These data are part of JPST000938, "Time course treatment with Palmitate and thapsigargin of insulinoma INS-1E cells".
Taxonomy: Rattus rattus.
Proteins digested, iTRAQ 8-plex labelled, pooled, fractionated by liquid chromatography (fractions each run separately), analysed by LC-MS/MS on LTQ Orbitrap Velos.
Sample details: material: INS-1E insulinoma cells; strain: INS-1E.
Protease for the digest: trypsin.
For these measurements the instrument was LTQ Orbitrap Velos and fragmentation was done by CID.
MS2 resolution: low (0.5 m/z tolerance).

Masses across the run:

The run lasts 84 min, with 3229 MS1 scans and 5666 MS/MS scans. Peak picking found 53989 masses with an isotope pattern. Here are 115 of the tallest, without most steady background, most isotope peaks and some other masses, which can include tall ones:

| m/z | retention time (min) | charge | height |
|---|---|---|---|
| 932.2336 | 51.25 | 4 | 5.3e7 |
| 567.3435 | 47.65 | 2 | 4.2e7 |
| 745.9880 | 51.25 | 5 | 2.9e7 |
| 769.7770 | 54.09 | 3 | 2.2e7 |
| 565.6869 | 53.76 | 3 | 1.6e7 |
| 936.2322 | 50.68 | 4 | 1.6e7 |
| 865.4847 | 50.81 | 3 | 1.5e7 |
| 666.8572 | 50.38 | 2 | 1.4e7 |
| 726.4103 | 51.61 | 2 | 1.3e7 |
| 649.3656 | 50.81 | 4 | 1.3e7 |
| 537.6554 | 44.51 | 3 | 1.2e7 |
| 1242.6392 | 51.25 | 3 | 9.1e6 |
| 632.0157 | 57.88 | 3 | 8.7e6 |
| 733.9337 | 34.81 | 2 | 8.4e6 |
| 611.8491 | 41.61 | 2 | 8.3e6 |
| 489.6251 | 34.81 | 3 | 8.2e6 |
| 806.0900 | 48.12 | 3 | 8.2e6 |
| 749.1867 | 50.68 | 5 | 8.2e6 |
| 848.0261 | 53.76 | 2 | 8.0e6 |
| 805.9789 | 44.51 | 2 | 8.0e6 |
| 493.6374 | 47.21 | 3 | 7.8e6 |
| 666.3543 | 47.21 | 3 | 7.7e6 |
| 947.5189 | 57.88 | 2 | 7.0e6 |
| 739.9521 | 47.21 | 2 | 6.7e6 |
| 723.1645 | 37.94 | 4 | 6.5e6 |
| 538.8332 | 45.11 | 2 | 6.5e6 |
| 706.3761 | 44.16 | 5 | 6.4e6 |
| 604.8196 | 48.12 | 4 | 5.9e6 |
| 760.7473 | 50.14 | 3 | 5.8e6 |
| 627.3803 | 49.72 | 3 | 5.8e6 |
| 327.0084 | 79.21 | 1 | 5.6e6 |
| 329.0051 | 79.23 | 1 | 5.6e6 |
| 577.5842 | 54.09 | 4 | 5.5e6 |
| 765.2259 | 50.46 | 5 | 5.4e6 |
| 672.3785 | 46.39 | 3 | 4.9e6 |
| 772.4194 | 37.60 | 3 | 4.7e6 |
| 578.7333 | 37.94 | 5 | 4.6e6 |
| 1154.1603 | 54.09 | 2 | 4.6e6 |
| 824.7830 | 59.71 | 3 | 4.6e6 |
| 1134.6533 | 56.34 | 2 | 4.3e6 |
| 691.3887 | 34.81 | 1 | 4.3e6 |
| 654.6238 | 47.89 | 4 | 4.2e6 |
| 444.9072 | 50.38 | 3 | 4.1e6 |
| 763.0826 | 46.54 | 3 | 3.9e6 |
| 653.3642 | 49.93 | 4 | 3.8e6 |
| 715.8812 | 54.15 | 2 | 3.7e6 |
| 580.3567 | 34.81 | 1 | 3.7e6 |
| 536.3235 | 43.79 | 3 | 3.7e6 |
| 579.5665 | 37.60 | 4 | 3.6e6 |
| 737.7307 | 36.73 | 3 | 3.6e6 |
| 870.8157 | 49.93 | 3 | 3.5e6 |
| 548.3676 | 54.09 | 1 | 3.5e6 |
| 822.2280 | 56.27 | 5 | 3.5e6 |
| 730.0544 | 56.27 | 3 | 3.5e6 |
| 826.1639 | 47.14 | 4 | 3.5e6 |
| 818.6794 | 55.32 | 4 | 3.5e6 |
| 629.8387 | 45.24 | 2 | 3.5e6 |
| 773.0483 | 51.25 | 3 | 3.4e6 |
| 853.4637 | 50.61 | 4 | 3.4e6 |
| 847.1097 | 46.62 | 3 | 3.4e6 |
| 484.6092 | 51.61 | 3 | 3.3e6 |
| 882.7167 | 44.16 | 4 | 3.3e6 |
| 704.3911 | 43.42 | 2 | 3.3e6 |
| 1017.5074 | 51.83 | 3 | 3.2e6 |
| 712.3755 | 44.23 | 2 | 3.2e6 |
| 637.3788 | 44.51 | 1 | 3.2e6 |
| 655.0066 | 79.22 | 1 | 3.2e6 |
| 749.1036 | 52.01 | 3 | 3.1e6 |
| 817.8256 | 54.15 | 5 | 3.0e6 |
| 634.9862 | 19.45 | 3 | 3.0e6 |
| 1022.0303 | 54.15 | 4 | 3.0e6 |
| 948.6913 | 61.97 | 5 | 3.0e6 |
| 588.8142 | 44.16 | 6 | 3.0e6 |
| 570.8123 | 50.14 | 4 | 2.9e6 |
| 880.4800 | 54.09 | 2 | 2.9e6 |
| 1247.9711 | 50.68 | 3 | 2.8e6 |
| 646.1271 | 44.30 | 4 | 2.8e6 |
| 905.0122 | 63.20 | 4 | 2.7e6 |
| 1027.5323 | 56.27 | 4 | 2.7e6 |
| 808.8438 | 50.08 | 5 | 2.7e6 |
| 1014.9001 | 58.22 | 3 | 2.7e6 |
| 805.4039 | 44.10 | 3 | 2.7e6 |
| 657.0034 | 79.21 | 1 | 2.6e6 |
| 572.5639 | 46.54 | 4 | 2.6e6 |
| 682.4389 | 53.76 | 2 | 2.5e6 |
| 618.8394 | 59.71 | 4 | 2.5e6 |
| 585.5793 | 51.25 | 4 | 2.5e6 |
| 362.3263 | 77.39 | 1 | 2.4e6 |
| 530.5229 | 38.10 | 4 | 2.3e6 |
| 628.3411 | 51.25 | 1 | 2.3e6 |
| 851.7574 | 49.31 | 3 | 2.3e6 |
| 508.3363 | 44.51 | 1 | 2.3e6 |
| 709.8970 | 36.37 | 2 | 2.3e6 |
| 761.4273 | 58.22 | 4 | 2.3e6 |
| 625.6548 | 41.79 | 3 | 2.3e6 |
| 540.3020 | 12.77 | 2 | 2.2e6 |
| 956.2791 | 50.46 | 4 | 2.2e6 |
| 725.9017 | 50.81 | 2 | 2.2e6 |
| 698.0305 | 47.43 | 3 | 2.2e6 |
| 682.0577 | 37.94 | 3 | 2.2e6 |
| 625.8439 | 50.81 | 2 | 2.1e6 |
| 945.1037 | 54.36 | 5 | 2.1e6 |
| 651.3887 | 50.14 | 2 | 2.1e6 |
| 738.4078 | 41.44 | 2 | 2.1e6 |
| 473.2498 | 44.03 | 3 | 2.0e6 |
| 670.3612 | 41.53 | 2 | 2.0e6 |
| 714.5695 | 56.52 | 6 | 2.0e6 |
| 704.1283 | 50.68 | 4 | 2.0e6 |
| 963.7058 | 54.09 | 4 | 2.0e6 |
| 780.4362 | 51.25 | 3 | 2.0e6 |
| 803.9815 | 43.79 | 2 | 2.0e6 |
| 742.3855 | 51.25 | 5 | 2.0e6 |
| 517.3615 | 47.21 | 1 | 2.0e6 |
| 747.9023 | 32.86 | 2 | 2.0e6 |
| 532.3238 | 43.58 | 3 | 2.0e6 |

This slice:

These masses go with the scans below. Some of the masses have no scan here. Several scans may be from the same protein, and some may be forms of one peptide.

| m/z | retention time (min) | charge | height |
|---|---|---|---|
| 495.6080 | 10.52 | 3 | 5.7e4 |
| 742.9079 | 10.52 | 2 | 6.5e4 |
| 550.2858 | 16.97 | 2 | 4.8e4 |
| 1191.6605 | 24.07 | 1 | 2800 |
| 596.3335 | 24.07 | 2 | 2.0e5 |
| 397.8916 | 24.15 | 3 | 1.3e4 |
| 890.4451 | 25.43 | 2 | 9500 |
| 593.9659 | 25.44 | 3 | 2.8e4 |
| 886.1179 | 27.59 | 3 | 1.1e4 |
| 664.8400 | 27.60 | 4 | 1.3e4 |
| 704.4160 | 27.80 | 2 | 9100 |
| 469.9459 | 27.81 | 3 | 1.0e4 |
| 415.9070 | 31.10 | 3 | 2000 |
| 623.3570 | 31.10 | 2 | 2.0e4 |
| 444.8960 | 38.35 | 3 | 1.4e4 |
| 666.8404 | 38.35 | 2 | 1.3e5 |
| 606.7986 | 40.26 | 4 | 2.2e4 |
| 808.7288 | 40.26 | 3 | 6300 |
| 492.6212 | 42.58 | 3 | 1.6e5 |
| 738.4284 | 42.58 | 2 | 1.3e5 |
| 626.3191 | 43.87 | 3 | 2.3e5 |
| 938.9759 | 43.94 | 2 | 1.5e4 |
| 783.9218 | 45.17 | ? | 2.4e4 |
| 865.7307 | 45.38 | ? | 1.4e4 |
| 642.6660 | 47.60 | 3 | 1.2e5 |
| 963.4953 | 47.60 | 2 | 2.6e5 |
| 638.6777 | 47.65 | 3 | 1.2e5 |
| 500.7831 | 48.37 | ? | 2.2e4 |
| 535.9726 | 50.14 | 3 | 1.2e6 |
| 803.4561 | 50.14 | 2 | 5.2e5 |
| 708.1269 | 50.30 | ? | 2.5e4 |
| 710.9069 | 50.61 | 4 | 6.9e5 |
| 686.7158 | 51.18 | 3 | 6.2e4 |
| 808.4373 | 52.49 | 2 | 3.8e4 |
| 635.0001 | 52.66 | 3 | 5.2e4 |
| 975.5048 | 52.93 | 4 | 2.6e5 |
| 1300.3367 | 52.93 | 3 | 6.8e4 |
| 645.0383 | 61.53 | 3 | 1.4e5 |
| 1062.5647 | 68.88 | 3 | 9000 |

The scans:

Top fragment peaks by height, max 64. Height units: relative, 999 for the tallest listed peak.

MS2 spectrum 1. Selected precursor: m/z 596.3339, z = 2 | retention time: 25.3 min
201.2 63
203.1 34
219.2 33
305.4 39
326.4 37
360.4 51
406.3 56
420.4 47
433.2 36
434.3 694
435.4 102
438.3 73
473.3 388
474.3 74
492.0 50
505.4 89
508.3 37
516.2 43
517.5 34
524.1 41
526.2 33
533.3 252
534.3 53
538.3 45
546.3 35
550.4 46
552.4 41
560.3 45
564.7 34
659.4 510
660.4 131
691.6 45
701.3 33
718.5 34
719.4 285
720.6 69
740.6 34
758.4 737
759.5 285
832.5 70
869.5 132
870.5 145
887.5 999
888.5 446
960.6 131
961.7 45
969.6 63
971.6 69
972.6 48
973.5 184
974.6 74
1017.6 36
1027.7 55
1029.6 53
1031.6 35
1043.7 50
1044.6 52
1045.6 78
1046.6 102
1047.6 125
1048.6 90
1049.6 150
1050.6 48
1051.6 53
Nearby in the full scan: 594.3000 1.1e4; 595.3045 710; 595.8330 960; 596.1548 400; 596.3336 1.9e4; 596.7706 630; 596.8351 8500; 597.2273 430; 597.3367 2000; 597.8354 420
Peak identities: {"473.3": "y4", "659.4": "y6", "758.4": "y7", "434.3": "b1", "533.3": "b2", "719.4": "b4", "832.5": "b5", "960.6": "b6", "1017.6": "b7", "406.3": "a1", "505.4": "a2", "435.4": "b1 iso1", "474.3": "y4 iso1", "534.3": "b2 iso1", "660.4": "y6 iso1", "720.6": "b4 iso1", "759.5": "y7 iso1", "961.7": "b6 iso1"}
Shortlist:
1) (itraq8)-EVGELQGR: near certain
Protein: Myosin heavy chain 14 (Myh14, A0A8I6A9A3, Rattus norvegicus)

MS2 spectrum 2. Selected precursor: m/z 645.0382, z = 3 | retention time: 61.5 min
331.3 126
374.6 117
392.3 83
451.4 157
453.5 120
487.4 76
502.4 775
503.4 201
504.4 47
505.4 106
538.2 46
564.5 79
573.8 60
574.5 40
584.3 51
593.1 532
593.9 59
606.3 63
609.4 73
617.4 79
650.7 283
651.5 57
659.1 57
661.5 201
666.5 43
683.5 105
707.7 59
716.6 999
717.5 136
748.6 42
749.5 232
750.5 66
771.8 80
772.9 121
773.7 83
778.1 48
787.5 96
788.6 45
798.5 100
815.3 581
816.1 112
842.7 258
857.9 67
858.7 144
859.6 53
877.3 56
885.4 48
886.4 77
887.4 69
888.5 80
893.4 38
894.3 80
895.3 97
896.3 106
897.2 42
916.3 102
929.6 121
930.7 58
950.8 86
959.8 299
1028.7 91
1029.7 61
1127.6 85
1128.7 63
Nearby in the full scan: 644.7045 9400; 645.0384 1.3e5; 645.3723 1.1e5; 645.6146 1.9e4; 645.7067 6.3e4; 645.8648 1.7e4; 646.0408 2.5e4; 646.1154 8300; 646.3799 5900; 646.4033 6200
Peak identities: {"502.4": "y4", "617.4": "y5", "787.5": "y7", "858.7": "y8", "929.6": "y9", "1028.7": "y10", "593.1": "y11++", "650.7": "y12++", "771.8": "y14++", "392.3": "b1", "505.4": "b2", "749.5": "b4", "453.5": "b5++", "609.4": "b9++", "659.1": "b10++", "772.9": "b12++", "487.4": "b2-H2O", "888.5": "b5-NH3", "716.6": "b11++ or y6", "503.4": "y4 iso1", "750.5": "b4 iso1", "788.6": "y7 iso1", "859.6": "y8 iso1", "930.7": "y9 iso1", "1029.7": "y10 iso1"}
Shortlist:
1) (itraq8)-SLEDRVAAAVDLITR: near certain
Protein: Fatty acid synthase (Fasn, P12785, Rattus norvegicus)

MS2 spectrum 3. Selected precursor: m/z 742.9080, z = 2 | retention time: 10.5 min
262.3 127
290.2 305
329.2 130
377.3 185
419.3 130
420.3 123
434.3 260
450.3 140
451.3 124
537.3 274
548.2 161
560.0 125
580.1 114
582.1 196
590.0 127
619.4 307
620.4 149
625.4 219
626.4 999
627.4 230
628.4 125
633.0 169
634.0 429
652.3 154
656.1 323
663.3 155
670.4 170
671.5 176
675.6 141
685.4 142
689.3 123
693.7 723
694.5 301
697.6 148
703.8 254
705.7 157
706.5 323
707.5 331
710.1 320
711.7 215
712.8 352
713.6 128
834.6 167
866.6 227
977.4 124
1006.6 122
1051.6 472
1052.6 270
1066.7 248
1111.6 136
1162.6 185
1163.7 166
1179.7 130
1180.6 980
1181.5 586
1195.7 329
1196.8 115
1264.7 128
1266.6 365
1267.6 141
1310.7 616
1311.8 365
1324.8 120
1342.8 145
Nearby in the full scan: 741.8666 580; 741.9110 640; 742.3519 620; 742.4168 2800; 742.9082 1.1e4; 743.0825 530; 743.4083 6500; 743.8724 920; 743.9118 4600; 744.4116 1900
Peak identities: {"290.2": "y2", "419.3": "y3", "548.2": "y4", "619.4": "y5", "1051.6": "y6", "434.3": "b1", "866.6": "b2", "1066.7": "b4", "1195.7": "b5", "1310.7": "b6", "656.1": "b6++", "620.4": "y5 iso1", "1052.6": "y6 iso1", "1196.8": "b5 iso1", "1311.8": "b6 iso1"}
Shortlist:
1) (itraq8)-EK(itraq8)AEEDR: near certain
Protein: ATPase inhibitor, mitochondrial (Atp5if1, Q03344, Rattus norvegicus)

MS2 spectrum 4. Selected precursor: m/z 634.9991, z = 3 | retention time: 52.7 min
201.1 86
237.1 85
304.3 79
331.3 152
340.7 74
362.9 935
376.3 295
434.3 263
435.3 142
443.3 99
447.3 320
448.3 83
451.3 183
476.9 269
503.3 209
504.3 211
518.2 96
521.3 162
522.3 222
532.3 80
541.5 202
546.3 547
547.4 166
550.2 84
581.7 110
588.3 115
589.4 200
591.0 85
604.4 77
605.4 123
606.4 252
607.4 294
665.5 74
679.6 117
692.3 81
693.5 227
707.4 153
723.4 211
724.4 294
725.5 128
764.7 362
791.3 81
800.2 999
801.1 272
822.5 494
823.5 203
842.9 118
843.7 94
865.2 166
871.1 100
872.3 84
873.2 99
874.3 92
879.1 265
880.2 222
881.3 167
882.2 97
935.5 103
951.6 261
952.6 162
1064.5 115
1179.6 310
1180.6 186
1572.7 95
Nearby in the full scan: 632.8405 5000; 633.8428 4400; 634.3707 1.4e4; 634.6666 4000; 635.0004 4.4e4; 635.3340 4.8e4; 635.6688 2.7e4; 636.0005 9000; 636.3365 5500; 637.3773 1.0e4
Peak identities: {"331.3": "y2", "724.4": "y5", "362.9": "y5++", "476.9": "y7++", "541.5": "y8++", "679.6": "y10++", "764.7": "y12++", "376.3": "b1", "447.3": "b2", "546.3": "b3", "693.5": "b4", "822.5": "b5", "951.6": "b6", "1179.6": "b8", "1572.7": "b11", "865.2": "b12++", "443.3": "y3-NH3", "707.4": "y5-NH3", "665.5": "a4", "1064.5": "b7 or y8-NH3", "448.3": "b2 iso1", "547.4": "b3 iso1", "725.5": "y5 iso1", "823.5": "b5 iso1", "1180.6": "b8 iso1"}
Shortlist:
1) (itraq8)-AAVFEEIDTYERR: near certain
Protein: Enhancer of mRNA-decapping protein 3 (Edc3, F1M7Z1, Rattus norvegicus)

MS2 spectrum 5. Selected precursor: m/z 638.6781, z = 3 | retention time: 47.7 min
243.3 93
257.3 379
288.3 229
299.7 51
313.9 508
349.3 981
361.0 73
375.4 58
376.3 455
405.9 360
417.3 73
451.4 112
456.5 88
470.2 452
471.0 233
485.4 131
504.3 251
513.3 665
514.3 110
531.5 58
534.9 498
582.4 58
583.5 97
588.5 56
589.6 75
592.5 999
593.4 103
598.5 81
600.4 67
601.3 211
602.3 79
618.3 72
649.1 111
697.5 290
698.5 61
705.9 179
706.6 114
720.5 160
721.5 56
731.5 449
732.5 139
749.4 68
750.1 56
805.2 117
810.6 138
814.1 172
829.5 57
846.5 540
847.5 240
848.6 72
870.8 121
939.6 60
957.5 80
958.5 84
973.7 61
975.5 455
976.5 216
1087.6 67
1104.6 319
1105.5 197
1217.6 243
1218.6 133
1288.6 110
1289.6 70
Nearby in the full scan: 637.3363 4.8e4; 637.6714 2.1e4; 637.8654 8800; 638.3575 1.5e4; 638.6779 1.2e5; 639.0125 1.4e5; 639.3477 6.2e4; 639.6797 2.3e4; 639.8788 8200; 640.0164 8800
Peak identities: {"288.3": "y2", "417.3": "y3", "504.3": "y4", "618.3": "y5", "731.5": "y6", "846.5": "y7", "975.5": "y8", "1104.6": "y9", "1217.6": "y10", "1288.6": "y11", "376.3": "b1", "513.3": "b2", "257.3": "b2++", "313.9": "b3++", "697.5": "b4", "349.3": "b4++", "810.6": "b5", "405.9": "b5++", "939.6": "b6", "470.2": "b6++", "534.9": "b7++", "592.5": "b8++", "649.1": "b9++", "705.9": "b10++", "749.4": "b11++", "814.1": "b12++", "870.8": "b13++", "601.3": "y5-NH3", "829.5": "y7-NH3", "957.5": "y8-H2O", "958.5": "y8-NH3", "1087.6": "y9-NH3", "583.5": "b8-H2O++", "485.4": "a2", "598.5": "a3", "514.3": "b2 iso1", "602.3": "y5-NH3 iso1", "698.5": "b4 iso1", "732.5": "y6 iso1", "847.5": "y7 iso1", "976.5": "y8 iso1", "1105.5": "y9 iso1", "1218.6": "y10 iso1", "1289.6": "y11 iso1"}
Shortlist:
1) (itraq8)-AHLALEEDLNSEIR: near certain
Protein: Transcriptional regulator ATRX (Atrx, A0A8I6GFB1, Rattus norvegicus)

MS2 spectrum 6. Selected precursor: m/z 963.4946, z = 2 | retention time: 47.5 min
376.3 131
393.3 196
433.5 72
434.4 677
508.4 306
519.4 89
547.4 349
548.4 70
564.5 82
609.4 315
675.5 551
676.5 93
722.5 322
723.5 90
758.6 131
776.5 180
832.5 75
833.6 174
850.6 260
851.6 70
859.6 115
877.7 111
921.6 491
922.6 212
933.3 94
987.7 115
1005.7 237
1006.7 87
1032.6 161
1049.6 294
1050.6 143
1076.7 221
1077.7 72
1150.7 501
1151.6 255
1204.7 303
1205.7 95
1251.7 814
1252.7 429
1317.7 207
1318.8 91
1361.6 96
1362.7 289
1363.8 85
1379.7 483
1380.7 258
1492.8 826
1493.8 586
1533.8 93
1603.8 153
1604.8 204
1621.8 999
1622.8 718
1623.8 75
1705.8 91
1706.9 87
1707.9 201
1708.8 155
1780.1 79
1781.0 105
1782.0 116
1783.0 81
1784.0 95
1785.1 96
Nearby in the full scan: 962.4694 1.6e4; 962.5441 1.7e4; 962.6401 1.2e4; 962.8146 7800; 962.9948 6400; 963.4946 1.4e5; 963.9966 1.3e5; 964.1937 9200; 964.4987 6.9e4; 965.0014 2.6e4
Peak identities: {"393.3": "y2", "609.4": "y4", "722.5": "y5", "850.6": "y6", "921.6": "y7", "1049.6": "y8", "1150.7": "y9", "1251.7": "y10", "1379.7": "y11", "1492.8": "y12", "434.4": "b1", "547.4": "b2", "675.5": "b3", "776.5": "b4", "877.7": "b5", "1005.7": "b6", "1076.7": "b7", "1204.7": "b8", "1317.7": "b9", "1533.8": "b11", "376.3": "y2-NH3", "832.5": "y6-H2O", "833.6": "y6-NH3", "1032.6": "y8-NH3", "1362.7": "y11-NH3", "758.6": "b4-H2O", "859.6": "b5-H2O", "987.7": "b6-H2O", "519.4": "a2", "548.4": "b2 iso1", "676.5": "b3 iso1", "723.5": "y5 iso1", "851.6": "y6 iso1", "922.6": "y7 iso1", "1006.7": "b6 iso1", "1050.6": "y8 iso1", "1077.7": "b7 iso1", "1151.6": "y9 iso1", "1205.7": "b8 iso1", "1252.7": "y10 iso1", "1318.8": "b9 iso1", "1363.8": "y11-NH3 iso1", "1380.7": "y11 iso1", "1493.8": "y12 iso1"}
Shortlist:
1) (itraq8)-ELQTTQAQLSEW(diox)R: very likely
Protein: Myosin heavy chain 14 (Myh14, A0A8I6A9A3, Rattus norvegicus)

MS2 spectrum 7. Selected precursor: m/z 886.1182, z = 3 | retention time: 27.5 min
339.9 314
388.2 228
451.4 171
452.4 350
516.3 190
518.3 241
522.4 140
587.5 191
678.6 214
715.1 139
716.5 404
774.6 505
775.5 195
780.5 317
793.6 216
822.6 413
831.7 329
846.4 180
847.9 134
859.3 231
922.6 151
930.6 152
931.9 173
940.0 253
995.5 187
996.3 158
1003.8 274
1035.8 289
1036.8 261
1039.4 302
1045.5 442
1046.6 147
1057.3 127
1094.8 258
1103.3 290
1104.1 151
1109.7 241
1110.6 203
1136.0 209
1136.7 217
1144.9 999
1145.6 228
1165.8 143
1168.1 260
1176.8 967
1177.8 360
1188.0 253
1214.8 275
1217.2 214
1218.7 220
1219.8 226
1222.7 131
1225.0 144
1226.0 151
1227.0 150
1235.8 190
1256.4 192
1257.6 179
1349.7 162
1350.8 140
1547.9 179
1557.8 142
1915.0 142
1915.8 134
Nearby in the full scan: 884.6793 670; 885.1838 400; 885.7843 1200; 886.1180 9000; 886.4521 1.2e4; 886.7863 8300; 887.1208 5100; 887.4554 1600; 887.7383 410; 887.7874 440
Peak identities: {"451.4": "y1", "522.4": "y2", "678.6": "y3", "339.9": "y3++", "793.6": "y4", "922.6": "y5", "1035.8": "y6", "1235.8": "y8", "1349.7": "y9", "1547.9": "y11", "774.6": "y11++", "831.7": "y12++", "1003.8": "y15++", "1039.4": "y16++", "1103.3": "y17++", "452.4": "b1", "780.5": "b4", "995.5": "b6", "1109.7": "b7", "1218.7": "y8-NH3", "822.6": "y12-H2O++", "859.3": "b13-H2O++", "1110.6": "b7 iso1", "1350.8": "y9 iso1"}
Shortlist:
1) (itraq8)-M(ox)QAESQNPTNAELEDRAK(itraq8): near certain
Protein: Tankyrase 1 binding protein 1 (Tnks1bp1, D3ZF26, Rattus norvegicus)

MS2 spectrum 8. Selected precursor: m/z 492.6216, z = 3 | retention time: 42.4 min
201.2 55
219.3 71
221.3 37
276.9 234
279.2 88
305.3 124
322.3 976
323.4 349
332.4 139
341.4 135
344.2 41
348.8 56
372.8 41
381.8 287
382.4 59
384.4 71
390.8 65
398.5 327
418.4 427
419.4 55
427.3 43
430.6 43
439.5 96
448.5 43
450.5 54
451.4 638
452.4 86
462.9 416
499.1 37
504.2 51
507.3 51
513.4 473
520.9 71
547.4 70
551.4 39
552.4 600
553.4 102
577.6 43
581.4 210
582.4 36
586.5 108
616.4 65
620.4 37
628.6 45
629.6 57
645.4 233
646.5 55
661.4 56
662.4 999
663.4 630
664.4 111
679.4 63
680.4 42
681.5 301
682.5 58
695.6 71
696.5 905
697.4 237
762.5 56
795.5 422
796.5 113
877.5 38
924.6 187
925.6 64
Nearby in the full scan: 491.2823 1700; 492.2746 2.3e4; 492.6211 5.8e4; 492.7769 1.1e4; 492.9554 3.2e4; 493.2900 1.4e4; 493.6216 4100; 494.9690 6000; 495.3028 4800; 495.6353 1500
Peak identities: {"451.4": "y1", "552.4": "y2", "276.9": "y2++", "681.5": "y3", "341.4": "y3++", "390.8": "y4++", "448.5": "y5++", "418.4": "b1", "581.4": "b2", "696.5": "b3", "795.5": "b4", "398.5": "b4++", "924.6": "b5", "462.9": "b5++", "513.4": "b6++", "762.5": "y4-H2O", "381.8": "y4-H2O++", "877.5": "y5-H2O", "439.5": "y5-H2O++", "419.4": "b1 iso1", "452.4": "y1 iso1", "582.4": "b2 iso1", "682.5": "y3 iso1", "697.4": "b3 iso1", "796.5": "b4 iso1", "925.6": "b5 iso1"}
Shortlist:
1) (itraq8)-LYDVETK(itraq8): near certain
Protein: SCY1-like protein 2 (Scyl2, A0A0G2JVC2, Rattus norvegicus)

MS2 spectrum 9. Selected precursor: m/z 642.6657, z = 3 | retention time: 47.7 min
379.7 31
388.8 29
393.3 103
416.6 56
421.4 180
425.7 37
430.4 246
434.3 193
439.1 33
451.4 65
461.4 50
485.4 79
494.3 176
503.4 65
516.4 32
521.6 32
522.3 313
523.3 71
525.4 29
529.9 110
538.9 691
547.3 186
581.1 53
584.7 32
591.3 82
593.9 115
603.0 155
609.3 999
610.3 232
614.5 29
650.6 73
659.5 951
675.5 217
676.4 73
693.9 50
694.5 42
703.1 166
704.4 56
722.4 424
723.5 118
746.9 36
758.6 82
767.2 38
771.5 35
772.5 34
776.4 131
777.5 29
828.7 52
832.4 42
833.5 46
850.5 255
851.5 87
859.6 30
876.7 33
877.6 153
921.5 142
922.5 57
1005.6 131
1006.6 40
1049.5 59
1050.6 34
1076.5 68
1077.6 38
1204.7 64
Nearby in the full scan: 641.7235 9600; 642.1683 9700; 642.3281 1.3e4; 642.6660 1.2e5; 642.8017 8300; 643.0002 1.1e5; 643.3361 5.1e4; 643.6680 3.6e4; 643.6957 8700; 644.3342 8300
Same neutral mass as scan 6, at another charge and at about the same time. The peaks in common include scan 6's b6, b8, y2, y4, y5, y6, y7 and y8.
Peak identities: {"393.3": "y2", "522.3": "y3", "609.3": "y4", "722.4": "y5", "850.5": "y6", "425.7": "y6++", "921.5": "y7", "461.4": "y7++", "1049.5": "y8", "525.4": "y8++", "746.9": "y12++", "434.3": "b1", "547.3": "b2", "675.5": "b3", "776.4": "b4", "877.6": "b5", "1005.6": "b6", "503.4": "b6++", "538.9": "b7++", "1204.7": "b8", "603.0": "b8++", "659.5": "b9++", "703.1": "b10++", "876.7": "b12++", "591.3": "y4-H2O", "704.4": "y5-H2O", "832.4": "y6-H2O", "833.5": "y6-NH3", "859.6": "b5-H2O", "494.3": "b6-H2O++", "529.9": "b7-H2O++", "593.9": "b8-H2O++", "758.6": "b11-H2O++ or b4-H2O", "523.3": "y3 iso1", "610.3": "y4 iso1", "676.4": "b3 iso1", "723.5": "y5 iso1", "777.5": "b4 iso1", "851.5": "y6 iso1", "922.5": "y7 iso1", "1006.6": "b6 iso1", "1050.6": "y8 iso1"}
Shortlist:
1) (itraq8)-ELQTTQAQLSEW(diox)R: very likely
Protein: Myosin heavy chain 14 (Myh14, A0A8I6A9A3, Rattus norvegicus)

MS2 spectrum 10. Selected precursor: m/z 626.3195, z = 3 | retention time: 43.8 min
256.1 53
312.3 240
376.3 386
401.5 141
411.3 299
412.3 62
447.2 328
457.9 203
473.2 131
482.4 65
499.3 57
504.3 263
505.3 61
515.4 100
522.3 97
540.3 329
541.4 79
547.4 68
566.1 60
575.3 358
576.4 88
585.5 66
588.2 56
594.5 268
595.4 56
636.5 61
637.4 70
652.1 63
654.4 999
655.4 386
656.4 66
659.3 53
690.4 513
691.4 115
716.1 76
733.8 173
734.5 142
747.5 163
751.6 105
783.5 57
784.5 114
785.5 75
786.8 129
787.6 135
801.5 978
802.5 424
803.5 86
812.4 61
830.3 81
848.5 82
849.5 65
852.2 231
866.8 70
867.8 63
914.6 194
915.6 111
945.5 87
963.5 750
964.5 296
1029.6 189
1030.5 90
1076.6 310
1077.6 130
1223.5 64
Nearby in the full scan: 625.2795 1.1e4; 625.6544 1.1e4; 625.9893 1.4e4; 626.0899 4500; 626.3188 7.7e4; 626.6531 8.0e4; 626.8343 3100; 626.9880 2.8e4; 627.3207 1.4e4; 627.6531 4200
Peak identities: {"312.3": "y2", "411.3": "y3", "540.3": "y4", "654.4": "y5", "801.5": "y6", "401.5": "y6++", "914.6": "y7", "457.9": "y7++", "1029.6": "y8", "515.4": "y8++", "566.1": "y9++", "594.5": "y10++", "652.1": "y11++", "716.1": "y13++", "751.6": "y14++", "376.3": "b1", "447.2": "b2", "504.3": "b3", "575.3": "b4", "690.4": "b5", "747.5": "b6", "848.5": "b7", "963.5": "b8", "482.4": "b8++", "1076.6": "b9", "1223.5": "b10", "733.8": "b12++", "852.2": "b14++", "522.3": "y4-H2O", "637.4": "y5-NH3", "784.5": "y6-NH3", "585.5": "y10-H2O++", "945.5": "b8-H2O", "473.2": "b8-H2O++", "547.4": "a4", "412.3": "y3 iso1", "505.3": "b3 iso1", "541.4": "y4 iso1", "576.4": "b4 iso1", "655.4": "y5 iso1", "691.4": "b5 iso1", "785.5": "y6-NH3 iso1", "802.5": "y6 iso1", "915.6": "y7 iso1", "964.5": "b8 iso1", "1030.5": "y8 iso1", "1077.6": "b9 iso1"}
Shortlist:
1) (itraq8)-AAGADGTDLFNEVHR: near certain
Protein: Cytochrome b5 reductase 4 (Cyb5r4, Q68EJ0, Rattus norvegicus)

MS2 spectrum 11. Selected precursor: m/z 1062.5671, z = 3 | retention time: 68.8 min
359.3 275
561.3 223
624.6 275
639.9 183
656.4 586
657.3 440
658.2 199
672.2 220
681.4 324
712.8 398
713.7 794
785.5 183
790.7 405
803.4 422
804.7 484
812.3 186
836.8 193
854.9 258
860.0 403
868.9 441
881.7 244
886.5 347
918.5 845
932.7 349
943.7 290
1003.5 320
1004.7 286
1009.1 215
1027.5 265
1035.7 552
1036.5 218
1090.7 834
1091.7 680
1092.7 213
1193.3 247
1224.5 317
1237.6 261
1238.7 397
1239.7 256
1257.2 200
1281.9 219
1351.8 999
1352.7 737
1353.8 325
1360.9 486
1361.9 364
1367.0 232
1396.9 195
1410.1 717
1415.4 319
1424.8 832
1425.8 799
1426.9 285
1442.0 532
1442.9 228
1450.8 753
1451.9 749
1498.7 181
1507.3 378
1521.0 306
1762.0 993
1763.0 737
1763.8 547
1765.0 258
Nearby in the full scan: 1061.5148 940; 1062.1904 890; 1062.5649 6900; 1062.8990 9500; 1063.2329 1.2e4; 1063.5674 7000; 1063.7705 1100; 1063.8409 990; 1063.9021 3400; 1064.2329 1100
Peak identities: {"359.3": "y3", "561.3": "y5", "803.4": "y7", "1003.5": "y9", "1090.7": "y10", "1237.6": "y11", "1351.8": "y12", "1450.8": "y13", "1762.0": "y16", "881.7": "y16++", "1424.8": "b9", "812.3": "b11++", "868.9": "b12++", "785.5": "y7-H2O", "1396.9": "a9", "1091.7": "y10 iso1", "1352.7": "y12 iso1", "1425.8": "b9 iso1", "1451.9": "y13 iso1", "1763.0": "y16 iso1"}
Shortlist:
1) (itraq8)-SIIM(ox)RENFIPTIVNFSAEEISDAIR: near certain
Protein: Cytoplasmic dynein 1 heavy chain 1 (Dync1h1, P38650, Rattus norvegicus)

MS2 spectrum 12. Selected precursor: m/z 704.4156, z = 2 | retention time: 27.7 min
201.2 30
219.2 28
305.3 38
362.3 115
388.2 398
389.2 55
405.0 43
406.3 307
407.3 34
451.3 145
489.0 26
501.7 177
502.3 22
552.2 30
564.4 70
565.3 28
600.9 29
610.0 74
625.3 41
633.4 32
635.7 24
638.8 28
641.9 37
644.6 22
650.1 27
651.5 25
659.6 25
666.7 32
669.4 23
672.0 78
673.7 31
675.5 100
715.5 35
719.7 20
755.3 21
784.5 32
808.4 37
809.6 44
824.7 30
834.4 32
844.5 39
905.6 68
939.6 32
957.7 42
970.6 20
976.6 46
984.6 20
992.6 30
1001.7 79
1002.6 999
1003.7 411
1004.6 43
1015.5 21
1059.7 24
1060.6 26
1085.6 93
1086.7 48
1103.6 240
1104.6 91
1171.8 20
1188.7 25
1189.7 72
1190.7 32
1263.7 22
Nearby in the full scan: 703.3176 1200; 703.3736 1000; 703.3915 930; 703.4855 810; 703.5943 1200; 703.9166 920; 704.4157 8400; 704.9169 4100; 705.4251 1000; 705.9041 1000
Peak identities: {"451.3": "y1", "564.4": "y2", "808.4": "y4", "905.6": "y5", "1002.6": "y6", "501.7": "y6++", "406.3": "b1", "715.5": "b4", "844.5": "b5", "675.5": "y3-H2O", "984.6": "y6-H2O", "939.6": "b6-H2O", "407.3": "b1 iso1", "565.3": "y2 iso1", "1003.7": "y6 iso1"}
Shortlist:
1) (itraq8)-TPPDEIK(itraq8): near certain
Protein: SCY1-like protein 2 (Scyl2, A0A0G2JVC2, Rattus norvegicus)

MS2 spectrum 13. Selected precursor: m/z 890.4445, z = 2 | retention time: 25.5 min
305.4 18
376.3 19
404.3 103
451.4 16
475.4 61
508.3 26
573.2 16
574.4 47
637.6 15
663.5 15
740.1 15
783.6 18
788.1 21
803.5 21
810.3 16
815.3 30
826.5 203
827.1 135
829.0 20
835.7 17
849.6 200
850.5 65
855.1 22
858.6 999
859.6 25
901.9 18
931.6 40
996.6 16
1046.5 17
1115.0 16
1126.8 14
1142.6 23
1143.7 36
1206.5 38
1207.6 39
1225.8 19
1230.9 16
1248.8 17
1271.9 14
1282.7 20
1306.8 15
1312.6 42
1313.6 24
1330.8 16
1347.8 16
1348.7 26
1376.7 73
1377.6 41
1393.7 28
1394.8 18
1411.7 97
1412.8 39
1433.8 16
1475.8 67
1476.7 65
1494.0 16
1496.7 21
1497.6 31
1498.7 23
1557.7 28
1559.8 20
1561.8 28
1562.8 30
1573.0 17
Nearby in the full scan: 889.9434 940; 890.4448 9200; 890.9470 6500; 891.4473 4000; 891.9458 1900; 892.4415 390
Peak identities: {"451.4": "y1", "508.3": "y2", "931.6": "y5", "1206.5": "y7", "1376.7": "y9", "404.3": "b1", "475.4": "b2", "574.4": "b3", "849.6": "b5", "1143.7": "b7", "1312.6": "b9-NH3", "850.5": "b5 iso1", "1313.6": "b9-NH3 iso1", "1377.6": "y9 iso1"}
Shortlist:
1) (itraq8)-VAVC(cam)DM(ox)M(ox)EGK(itraq8): near certain
Protein: Ubiquitin-conjugating enzyme E2 Z (Ube2z, Q3B7D1, Rattus norvegicus)

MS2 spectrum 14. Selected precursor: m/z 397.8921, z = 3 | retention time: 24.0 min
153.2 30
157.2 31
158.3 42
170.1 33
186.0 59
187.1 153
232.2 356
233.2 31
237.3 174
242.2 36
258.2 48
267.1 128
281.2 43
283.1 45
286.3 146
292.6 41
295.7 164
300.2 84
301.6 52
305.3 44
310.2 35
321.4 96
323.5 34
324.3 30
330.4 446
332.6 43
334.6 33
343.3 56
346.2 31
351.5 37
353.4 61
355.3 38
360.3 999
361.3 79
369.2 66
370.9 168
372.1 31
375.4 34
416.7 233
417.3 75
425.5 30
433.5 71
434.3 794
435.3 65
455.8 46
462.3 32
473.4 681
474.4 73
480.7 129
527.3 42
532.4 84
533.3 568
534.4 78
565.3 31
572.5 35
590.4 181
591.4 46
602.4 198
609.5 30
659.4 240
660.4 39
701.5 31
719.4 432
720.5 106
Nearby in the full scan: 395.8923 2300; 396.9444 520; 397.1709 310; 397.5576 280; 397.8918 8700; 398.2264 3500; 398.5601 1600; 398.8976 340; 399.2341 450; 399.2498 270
Same neutral mass as scan 1, at another charge. The peaks in common include scan 1's b1, b2, b4, y4 and y6.
Peak identities: {"232.2": "y2", "473.4": "y4", "237.3": "y4++", "602.4": "y5", "659.4": "y6", "330.4": "y6++", "434.3": "b1", "533.3": "b2", "590.4": "b3", "719.4": "b4", "416.7": "b5++", "480.7": "b6++", "157.2": "y1-H2O", "321.4": "y6-H2O++", "370.9": "y7-H2O++", "360.3": "y3 or b4++", "435.3": "b1 iso1", "474.4": "y4 iso1", "534.4": "b2 iso1", "591.4": "b3 iso1", "660.4": "y6 iso1", "720.5": "b4 iso1"}
Shortlist:
1) (itraq8)-EVGELQGR: near certain
Protein: Myosin heavy chain 14 (Myh14, A0A8I6A9A3, Rattus norvegicus)

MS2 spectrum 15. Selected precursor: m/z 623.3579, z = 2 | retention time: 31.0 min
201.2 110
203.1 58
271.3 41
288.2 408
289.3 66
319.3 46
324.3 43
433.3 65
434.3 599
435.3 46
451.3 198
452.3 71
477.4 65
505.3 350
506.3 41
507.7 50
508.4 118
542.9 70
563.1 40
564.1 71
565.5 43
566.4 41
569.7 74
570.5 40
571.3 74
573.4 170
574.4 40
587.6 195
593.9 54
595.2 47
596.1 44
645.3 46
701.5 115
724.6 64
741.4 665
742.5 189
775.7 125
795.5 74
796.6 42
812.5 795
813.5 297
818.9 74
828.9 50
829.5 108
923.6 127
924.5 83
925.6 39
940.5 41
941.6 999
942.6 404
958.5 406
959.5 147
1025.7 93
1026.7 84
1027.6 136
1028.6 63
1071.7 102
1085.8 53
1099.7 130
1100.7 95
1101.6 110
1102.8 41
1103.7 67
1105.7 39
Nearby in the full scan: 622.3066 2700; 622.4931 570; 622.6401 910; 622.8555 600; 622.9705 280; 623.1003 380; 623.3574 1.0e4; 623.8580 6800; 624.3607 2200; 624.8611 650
Peak identities: {"288.2": "y2", "741.4": "y6", "812.5": "y7", "434.3": "b1", "505.3": "b2", "701.5": "b4", "829.5": "b5", "958.5": "b6", "1071.7": "b7", "795.5": "y7-NH3", "940.5": "b6-H2O", "477.4": "a2", "435.3": "b1 iso1", "506.3": "b2 iso1", "742.5": "y6 iso1", "796.6": "y7-NH3 iso1", "813.5": "y7 iso1", "959.5": "b6 iso1"}
Shortlist:
1) (itraq8)-EAPVQELR: near certain
Protein: Vacuolar protein sorting 13 homolog A (Vps13a, A0A8I5ZVN0, Rattus norvegicus)

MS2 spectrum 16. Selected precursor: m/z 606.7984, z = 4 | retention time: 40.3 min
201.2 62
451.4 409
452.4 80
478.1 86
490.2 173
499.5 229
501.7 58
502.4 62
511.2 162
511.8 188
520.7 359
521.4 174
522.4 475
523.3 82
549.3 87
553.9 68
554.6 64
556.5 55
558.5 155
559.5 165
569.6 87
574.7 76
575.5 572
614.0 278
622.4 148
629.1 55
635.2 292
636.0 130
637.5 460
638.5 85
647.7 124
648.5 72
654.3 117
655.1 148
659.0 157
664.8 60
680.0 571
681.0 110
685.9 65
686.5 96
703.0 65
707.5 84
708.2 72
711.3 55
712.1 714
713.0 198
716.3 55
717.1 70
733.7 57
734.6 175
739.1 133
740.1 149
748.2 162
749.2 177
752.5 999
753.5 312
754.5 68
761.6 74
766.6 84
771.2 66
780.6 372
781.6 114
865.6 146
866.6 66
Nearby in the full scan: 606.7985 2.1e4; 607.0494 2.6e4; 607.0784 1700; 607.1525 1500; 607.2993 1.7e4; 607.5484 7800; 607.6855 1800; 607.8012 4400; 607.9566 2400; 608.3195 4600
Peak identities: {"451.4": "y1", "522.4": "y2", "637.5": "y3", "752.5": "y4", "865.6": "y5", "559.5": "y7++", "654.3": "b7++", "712.1": "b8++", "780.6": "b9++", "520.7": "b9+++", "558.5": "b10+++", "635.2": "b12+++", "703.0": "b8-H2O++", "523.3": "y2 iso1", "638.5": "y3 iso1", "753.5": "y4 iso1", "866.6": "y5 iso1"}
Shortlist:
1) (itraq8)-M(ox)REM(ox)FFEDHIDDAK(itraq8): near certain
Protein: poly(A)-specific ribonuclease (Cnot7, A0ABZ3NNN6, Rattus norvegicus)

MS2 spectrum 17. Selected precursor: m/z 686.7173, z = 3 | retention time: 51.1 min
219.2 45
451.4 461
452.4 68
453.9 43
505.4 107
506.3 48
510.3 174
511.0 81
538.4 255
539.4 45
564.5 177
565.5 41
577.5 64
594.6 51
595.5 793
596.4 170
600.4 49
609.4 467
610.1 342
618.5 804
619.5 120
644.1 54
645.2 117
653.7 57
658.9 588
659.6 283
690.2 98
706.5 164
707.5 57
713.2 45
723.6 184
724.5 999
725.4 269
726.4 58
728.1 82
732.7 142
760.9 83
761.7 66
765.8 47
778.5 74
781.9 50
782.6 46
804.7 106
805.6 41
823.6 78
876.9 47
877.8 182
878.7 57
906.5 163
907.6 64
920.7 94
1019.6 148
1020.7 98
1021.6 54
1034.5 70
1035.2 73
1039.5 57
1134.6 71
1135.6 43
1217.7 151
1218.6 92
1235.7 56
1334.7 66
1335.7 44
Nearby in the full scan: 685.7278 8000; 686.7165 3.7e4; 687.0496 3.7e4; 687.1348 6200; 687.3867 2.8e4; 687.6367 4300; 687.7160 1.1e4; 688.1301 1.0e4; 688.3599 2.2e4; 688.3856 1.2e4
Peak identities: {"451.4": "y1", "538.4": "y2", "595.5": "y3", "724.5": "y4", "823.6": "y5", "1039.5": "y7", "505.4": "b2", "778.5": "b4", "906.5": "b5", "1019.6": "b6", "510.3": "b6++", "1134.6": "b7", "1235.7": "b8", "1334.7": "b9", "732.7": "b10++", "760.9": "b11++", "804.7": "b12++", "706.5": "y4-H2O", "600.4": "b3-H2O", "1217.7": "b8-H2O", "609.4": "b8-H2O++", "658.9": "b9-H2O++", "723.6": "b10-H2O++", "618.5": "b3 or b8++", "452.4": "y1 iso1", "506.3": "b2 iso1", "539.4": "y2 iso1", "596.4": "y3 iso1", "725.4": "y4 iso1", "1020.7": "b6 iso1", "1135.6": "b7 iso1", "1218.6": "b8-H2O iso1", "1335.7": "b9 iso1"}
Shortlist:
1) (itraq8)-SIIC(cam)QIDTVEGSK(itraq8): near certain
Protein: Vacuolar protein sorting 13 homolog A (Vps13a, A0A8I5ZVN0, Rattus norvegicus)

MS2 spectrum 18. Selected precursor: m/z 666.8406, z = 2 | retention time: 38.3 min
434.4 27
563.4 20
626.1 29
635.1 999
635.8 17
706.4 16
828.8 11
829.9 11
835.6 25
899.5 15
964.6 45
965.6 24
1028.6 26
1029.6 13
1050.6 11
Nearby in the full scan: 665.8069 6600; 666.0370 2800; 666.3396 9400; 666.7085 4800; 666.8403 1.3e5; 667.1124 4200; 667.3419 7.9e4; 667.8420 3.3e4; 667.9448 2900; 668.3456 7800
Peak identities: {"434.4": "b1", "563.4": "b2"}
Shortlist:
1) (itraq8)-EEM(ox)FTLSR: very likely
Protein: Myosin heavy chain 14 (Myh14, A0A8I6A9A3, Rattus norvegicus)

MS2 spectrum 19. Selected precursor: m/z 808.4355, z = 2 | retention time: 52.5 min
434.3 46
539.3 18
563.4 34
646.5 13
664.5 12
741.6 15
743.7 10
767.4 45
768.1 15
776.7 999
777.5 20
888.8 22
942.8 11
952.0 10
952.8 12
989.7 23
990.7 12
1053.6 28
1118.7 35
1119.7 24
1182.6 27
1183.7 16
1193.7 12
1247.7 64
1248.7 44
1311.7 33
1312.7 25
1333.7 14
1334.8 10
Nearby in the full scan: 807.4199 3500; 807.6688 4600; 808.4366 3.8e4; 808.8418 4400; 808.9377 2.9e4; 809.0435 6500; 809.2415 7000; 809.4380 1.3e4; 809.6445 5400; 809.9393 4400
Peak identities: {"1053.6": "y9", "1182.6": "y10", "434.3": "b1", "563.4": "b2", "1183.7": "y10 iso1"}
Shortlist:
1) (itraq8)-EETFSM(ox)VILAR: very likely
Protein: Ribosome assembly protein METTL17, mitochondrial (Mettl17, D3Z930, Rattus norvegicus)

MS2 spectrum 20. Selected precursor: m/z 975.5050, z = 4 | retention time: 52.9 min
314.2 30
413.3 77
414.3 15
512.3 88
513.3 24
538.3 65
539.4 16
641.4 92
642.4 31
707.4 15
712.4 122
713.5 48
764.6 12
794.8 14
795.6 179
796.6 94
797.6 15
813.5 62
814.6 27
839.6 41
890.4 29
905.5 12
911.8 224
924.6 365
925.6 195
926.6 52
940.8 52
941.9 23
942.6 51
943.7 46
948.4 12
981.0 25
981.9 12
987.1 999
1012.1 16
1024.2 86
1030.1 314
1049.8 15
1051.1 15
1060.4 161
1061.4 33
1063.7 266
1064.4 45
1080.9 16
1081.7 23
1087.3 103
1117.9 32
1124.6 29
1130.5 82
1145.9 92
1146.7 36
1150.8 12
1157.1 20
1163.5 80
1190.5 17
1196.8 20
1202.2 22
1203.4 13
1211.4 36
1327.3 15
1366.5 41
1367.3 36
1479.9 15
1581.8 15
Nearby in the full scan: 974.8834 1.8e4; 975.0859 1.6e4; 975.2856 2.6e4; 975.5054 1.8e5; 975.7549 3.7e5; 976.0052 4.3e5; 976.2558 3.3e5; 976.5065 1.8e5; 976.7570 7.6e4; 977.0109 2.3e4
Peak identities: {"538.3": "y2", "839.6": "y12++", "940.8": "y14++", "1060.4": "y17++", "1145.9": "y19++", "1202.2": "y20++", "1366.5": "y24++", "1063.7": "y28+++", "1087.3": "y29+++", "314.2": "b3", "413.3": "b4", "512.3": "b5", "641.4": "b6", "712.4": "b7", "813.5": "b8", "942.6": "b9", "924.6": "b9-H2O", "414.3": "b4 iso1", "513.3": "b5 iso1", "539.4": "y2 iso1", "642.4": "b6 iso1", "713.5": "b7 iso1", "814.6": "b8 iso1", "925.6": "b9-H2O iso1"}
Shortlist:
1) (ac)-ATVVVEATEPEPSGSIGNPAATTSPSLSHRFLDSK(itraq8): very likely
Protein: Microtubule-associated protein 1B (Map1b, P15205, Rattus norvegicus)

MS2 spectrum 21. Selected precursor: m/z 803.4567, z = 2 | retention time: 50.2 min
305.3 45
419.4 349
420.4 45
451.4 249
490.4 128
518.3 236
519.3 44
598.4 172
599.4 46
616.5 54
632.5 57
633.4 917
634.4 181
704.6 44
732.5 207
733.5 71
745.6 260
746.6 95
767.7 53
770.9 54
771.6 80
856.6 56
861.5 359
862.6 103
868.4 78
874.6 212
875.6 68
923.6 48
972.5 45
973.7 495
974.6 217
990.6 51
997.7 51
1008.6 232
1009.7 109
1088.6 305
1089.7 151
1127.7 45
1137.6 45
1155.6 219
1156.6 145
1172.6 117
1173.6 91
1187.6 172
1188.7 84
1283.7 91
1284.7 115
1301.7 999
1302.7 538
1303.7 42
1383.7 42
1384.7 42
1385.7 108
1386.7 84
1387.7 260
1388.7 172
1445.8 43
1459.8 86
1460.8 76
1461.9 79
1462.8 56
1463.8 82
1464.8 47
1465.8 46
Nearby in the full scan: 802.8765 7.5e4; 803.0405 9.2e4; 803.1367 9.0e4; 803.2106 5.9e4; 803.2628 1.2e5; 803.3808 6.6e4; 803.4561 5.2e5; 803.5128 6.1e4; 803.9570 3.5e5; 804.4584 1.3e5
Peak identities: {"451.4": "y1", "598.4": "y2", "745.6": "y3", "874.6": "y4", "973.7": "y5", "1088.6": "y6", "1187.6": "y7", "419.4": "b1", "518.3": "b2", "633.4": "b3", "732.5": "b4", "861.5": "b5", "1008.6": "b6", "1155.6": "b7", "856.6": "y4-H2O", "616.5": "b3-NH3", "990.6": "b6-H2O", "1137.6": "b7-H2O", "490.4": "a2", "704.6": "a4", "1127.7": "a7", "420.4": "b1 iso1", "519.3": "b2 iso1", "599.4": "y2 iso1", "634.4": "b3 iso1", "733.5": "b4 iso1", "746.6": "y3 iso1", "862.6": "b5 iso1", "875.6": "y4 iso1", "974.6": "y5 iso1", "1009.7": "b6 iso1", "1089.7": "y6 iso1", "1156.6": "b7 iso1", "1188.7": "y7 iso1"}
Shortlist:
1) (itraq8)-NVDVEFFK(itraq8): near certain
Protein: Microtubule-associated protein 1B (Map1b, P15205, Rattus norvegicus)

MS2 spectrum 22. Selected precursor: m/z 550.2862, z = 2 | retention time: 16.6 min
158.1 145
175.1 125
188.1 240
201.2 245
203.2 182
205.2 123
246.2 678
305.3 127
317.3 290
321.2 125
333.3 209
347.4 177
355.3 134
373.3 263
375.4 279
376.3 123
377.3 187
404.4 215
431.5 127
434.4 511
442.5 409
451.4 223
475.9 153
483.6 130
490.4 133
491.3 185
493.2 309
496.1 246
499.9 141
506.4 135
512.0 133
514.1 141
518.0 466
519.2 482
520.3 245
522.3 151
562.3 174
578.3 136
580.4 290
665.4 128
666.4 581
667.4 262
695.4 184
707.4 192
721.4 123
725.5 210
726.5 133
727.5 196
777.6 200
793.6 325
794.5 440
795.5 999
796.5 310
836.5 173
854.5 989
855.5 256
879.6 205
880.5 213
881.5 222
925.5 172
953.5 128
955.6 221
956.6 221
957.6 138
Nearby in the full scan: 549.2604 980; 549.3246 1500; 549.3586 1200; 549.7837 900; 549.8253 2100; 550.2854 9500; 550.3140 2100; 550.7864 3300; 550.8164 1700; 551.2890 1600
Peak identities: {"175.1": "y1", "246.2": "y2", "375.4": "y3", "522.3": "y4", "305.3": "y5++", "666.4": "y6", "434.4": "b1", "491.3": "b2", "578.3": "b3", "725.5": "b4", "854.5": "b5", "925.5": "b6", "707.4": "b4-H2O", "836.5": "b5-H2O", "667.4": "y6 iso1", "855.5": "b5 iso1"}
Shortlist:
1) (itraq8)-EGSFEAR: near certain
Protein: 1-phosphatidylinositol 4,5-bisphosphate phosphodiesterase gamma-1 (Plcg1, P10686, Rattus norvegicus)

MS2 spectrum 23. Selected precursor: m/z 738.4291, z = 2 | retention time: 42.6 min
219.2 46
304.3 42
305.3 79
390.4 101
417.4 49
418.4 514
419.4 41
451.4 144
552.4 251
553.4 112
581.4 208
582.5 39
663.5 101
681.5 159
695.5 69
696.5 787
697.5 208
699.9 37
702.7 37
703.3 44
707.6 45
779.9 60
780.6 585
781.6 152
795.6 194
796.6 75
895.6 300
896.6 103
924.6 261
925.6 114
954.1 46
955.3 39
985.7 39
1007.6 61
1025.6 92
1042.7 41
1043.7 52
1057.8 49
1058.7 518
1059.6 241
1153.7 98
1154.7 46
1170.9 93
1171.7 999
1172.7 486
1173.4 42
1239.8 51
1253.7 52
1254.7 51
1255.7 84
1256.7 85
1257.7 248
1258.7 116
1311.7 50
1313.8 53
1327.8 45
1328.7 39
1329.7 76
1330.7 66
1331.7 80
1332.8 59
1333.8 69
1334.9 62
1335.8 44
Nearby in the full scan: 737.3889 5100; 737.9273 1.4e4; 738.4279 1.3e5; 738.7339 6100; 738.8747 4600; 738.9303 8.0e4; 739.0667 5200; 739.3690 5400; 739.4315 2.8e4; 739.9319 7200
Same neutral mass as scan 8, at another charge and at about the same time. The peaks in common include that scan's b1, b2, b3, b4, b5, y1, y2 and y3.
Peak identities: {"451.4": "y1", "552.4": "y2", "681.5": "y3", "780.6": "y4", "895.6": "y5", "1058.7": "y6", "418.4": "b1", "581.4": "b2", "696.5": "b3", "795.6": "b4", "924.6": "b5", "1025.6": "b6", "663.5": "y3-H2O", "1007.6": "b6-H2O", "390.4": "a1", "419.4": "b1 iso1", "582.5": "b2 iso1", "697.5": "b3 iso1", "781.6": "y4 iso1", "796.6": "b4 iso1", "896.6": "y5 iso1", "925.6": "b5 iso1", "1059.6": "y6 iso1"}
Shortlist:
1) (itraq8)-LYDVETK(itraq8): near certain
Protein: SCY1-like protein 2 (Scyl2, A0A0G2JVC2, Rattus norvegicus)

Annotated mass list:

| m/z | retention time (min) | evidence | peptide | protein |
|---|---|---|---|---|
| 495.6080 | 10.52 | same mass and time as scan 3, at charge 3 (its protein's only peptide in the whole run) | (itraq8)-EK(itraq8)AEEDR | Atp5if1 (rests on one peptide) |
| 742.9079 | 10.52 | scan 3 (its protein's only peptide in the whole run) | (itraq8)-EK(itraq8)AEEDR | Atp5if1 (rests on one peptide) |
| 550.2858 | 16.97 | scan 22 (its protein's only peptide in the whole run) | (itraq8)-EGSFEAR | Plcg1 (rests on one peptide) |
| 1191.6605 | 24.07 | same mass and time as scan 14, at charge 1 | (itraq8)-EVGELQGR | Myh14 |
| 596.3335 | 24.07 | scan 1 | (itraq8)-EVGELQGR | Myh14 |
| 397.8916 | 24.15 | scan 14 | (itraq8)-EVGELQGR | Myh14 |
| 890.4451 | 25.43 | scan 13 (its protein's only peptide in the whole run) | (itraq8)-VAVC(cam)DM(ox)M(ox)EGK(itraq8) | Ube2z (rests on one peptide) |
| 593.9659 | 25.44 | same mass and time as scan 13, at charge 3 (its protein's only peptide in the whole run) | (itraq8)-VAVC(cam)DM(ox)M(ox)EGK(itraq8) | Ube2z (rests on one peptide) |
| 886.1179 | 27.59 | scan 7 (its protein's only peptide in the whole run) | (itraq8)-M(ox)QAESQNPTNAELEDRAK(itraq8) | Tnks1bp1 (rests on one peptide) |
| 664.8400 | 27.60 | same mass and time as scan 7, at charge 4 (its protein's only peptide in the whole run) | (itraq8)-M(ox)QAESQNPTNAELEDRAK(itraq8) | Tnks1bp1 (rests on one peptide) |
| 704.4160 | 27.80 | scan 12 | (itraq8)-TPPDEIK(itraq8) | Scyl2 |
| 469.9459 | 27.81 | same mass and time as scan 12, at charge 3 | (itraq8)-TPPDEIK(itraq8) | Scyl2 |
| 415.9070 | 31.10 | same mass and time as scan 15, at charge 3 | (itraq8)-EAPVQELR | Vps13a |
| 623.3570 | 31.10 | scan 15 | (itraq8)-EAPVQELR | Vps13a |
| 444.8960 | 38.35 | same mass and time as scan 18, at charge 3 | (itraq8)-EEM(ox)FTLSR | Myh14 |
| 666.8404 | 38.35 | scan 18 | (itraq8)-EEM(ox)FTLSR | Myh14 |
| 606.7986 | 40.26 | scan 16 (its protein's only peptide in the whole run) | (itraq8)-M(ox)REM(ox)FFEDHIDDAK(itraq8) | Cnot7 (rests on one peptide) |
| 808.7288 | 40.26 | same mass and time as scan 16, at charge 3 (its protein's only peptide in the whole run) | (itraq8)-M(ox)REM(ox)FFEDHIDDAK(itraq8) | Cnot7 (rests on one peptide) |
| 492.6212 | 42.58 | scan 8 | (itraq8)-LYDVETK(itraq8) | Scyl2 |
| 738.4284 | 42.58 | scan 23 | (itraq8)-LYDVETK(itraq8) | Scyl2 |
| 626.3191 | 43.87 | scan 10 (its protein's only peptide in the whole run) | (itraq8)-AAGADGTDLFNEVHR | Cyb5r4 (rests on one peptide) |
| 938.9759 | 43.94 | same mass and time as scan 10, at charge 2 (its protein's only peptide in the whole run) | (itraq8)-AAGADGTDLFNEVHR | Cyb5r4 (rests on one peptide) |
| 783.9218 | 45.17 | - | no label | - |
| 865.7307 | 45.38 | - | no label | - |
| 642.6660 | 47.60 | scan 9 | (itraq8)-ELQTTQAQLSEW(diox)R | Myh14 |
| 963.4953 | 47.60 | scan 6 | (itraq8)-ELQTTQAQLSEW(diox)R | Myh14 |
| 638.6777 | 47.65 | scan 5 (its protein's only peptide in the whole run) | (itraq8)-AHLALEEDLNSEIR | Atrx (rests on one peptide) |
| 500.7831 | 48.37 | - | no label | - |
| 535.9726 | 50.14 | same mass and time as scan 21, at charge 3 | (itraq8)-NVDVEFFK(itraq8) | Map1b |
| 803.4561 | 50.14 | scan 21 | (itraq8)-NVDVEFFK(itraq8) | Map1b |
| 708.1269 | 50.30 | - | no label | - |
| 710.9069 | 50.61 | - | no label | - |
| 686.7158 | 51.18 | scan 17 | (itraq8)-SIIC(cam)QIDTVEGSK(itraq8) | Vps13a |
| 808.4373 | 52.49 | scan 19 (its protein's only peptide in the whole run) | (itraq8)-EETFSM(ox)VILAR | Mettl17 (rests on one peptide) |
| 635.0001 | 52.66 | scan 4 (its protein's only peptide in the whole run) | (itraq8)-AAVFEEIDTYERR | Edc3 (rests on one peptide) |
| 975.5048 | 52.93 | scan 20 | (ac)-ATVVVEATEPEPSGSIGNPAATTSPSLSHRFLDSK(itraq8) | Map1b |
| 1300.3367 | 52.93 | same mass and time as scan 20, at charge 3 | (ac)-ATVVVEATEPEPSGSIGNPAATTSPSLSHRFLDSK(itraq8) | Map1b |
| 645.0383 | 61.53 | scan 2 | (itraq8)-SLEDRVAAAVDLITR | Fasn |
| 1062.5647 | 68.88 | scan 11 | (itraq8)-SIIM(ox)RENFIPTIVNFSAEEISDAIR | Dync1h1 |

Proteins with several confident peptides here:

- Scans 1, 6, 9, 14 and 18: 3 peptides of Myosin heavy chain 14 (Myh14, A0A8I6A9A3, Rattus norvegicus). These scans cover residues 936-943, 1427-1439 and 1731-1738 of its 2041 residues.
- Scans 8, 12 and 23: 2 peptides of SCY1-like protein 2 (Scyl2, A0A0G2JVC2, Rattus norvegicus). These scans cover residues 149-155 and 444-450 of its 934 residues.
- Scans 15 and 17: 2 peptides of Vacuolar protein sorting 13 homolog A (Vps13a, A0A8I5ZVN0, Rattus norvegicus). These scans cover residues 1536-1543 and 1969-1981 of its 3456 residues.
- Scans 20 and 21: 2 peptides of Microtubule-associated protein 1B (Map1b, P15205, Rattus norvegicus). These scans cover residues 2-36 and 2364-2371 of its 2461 residues.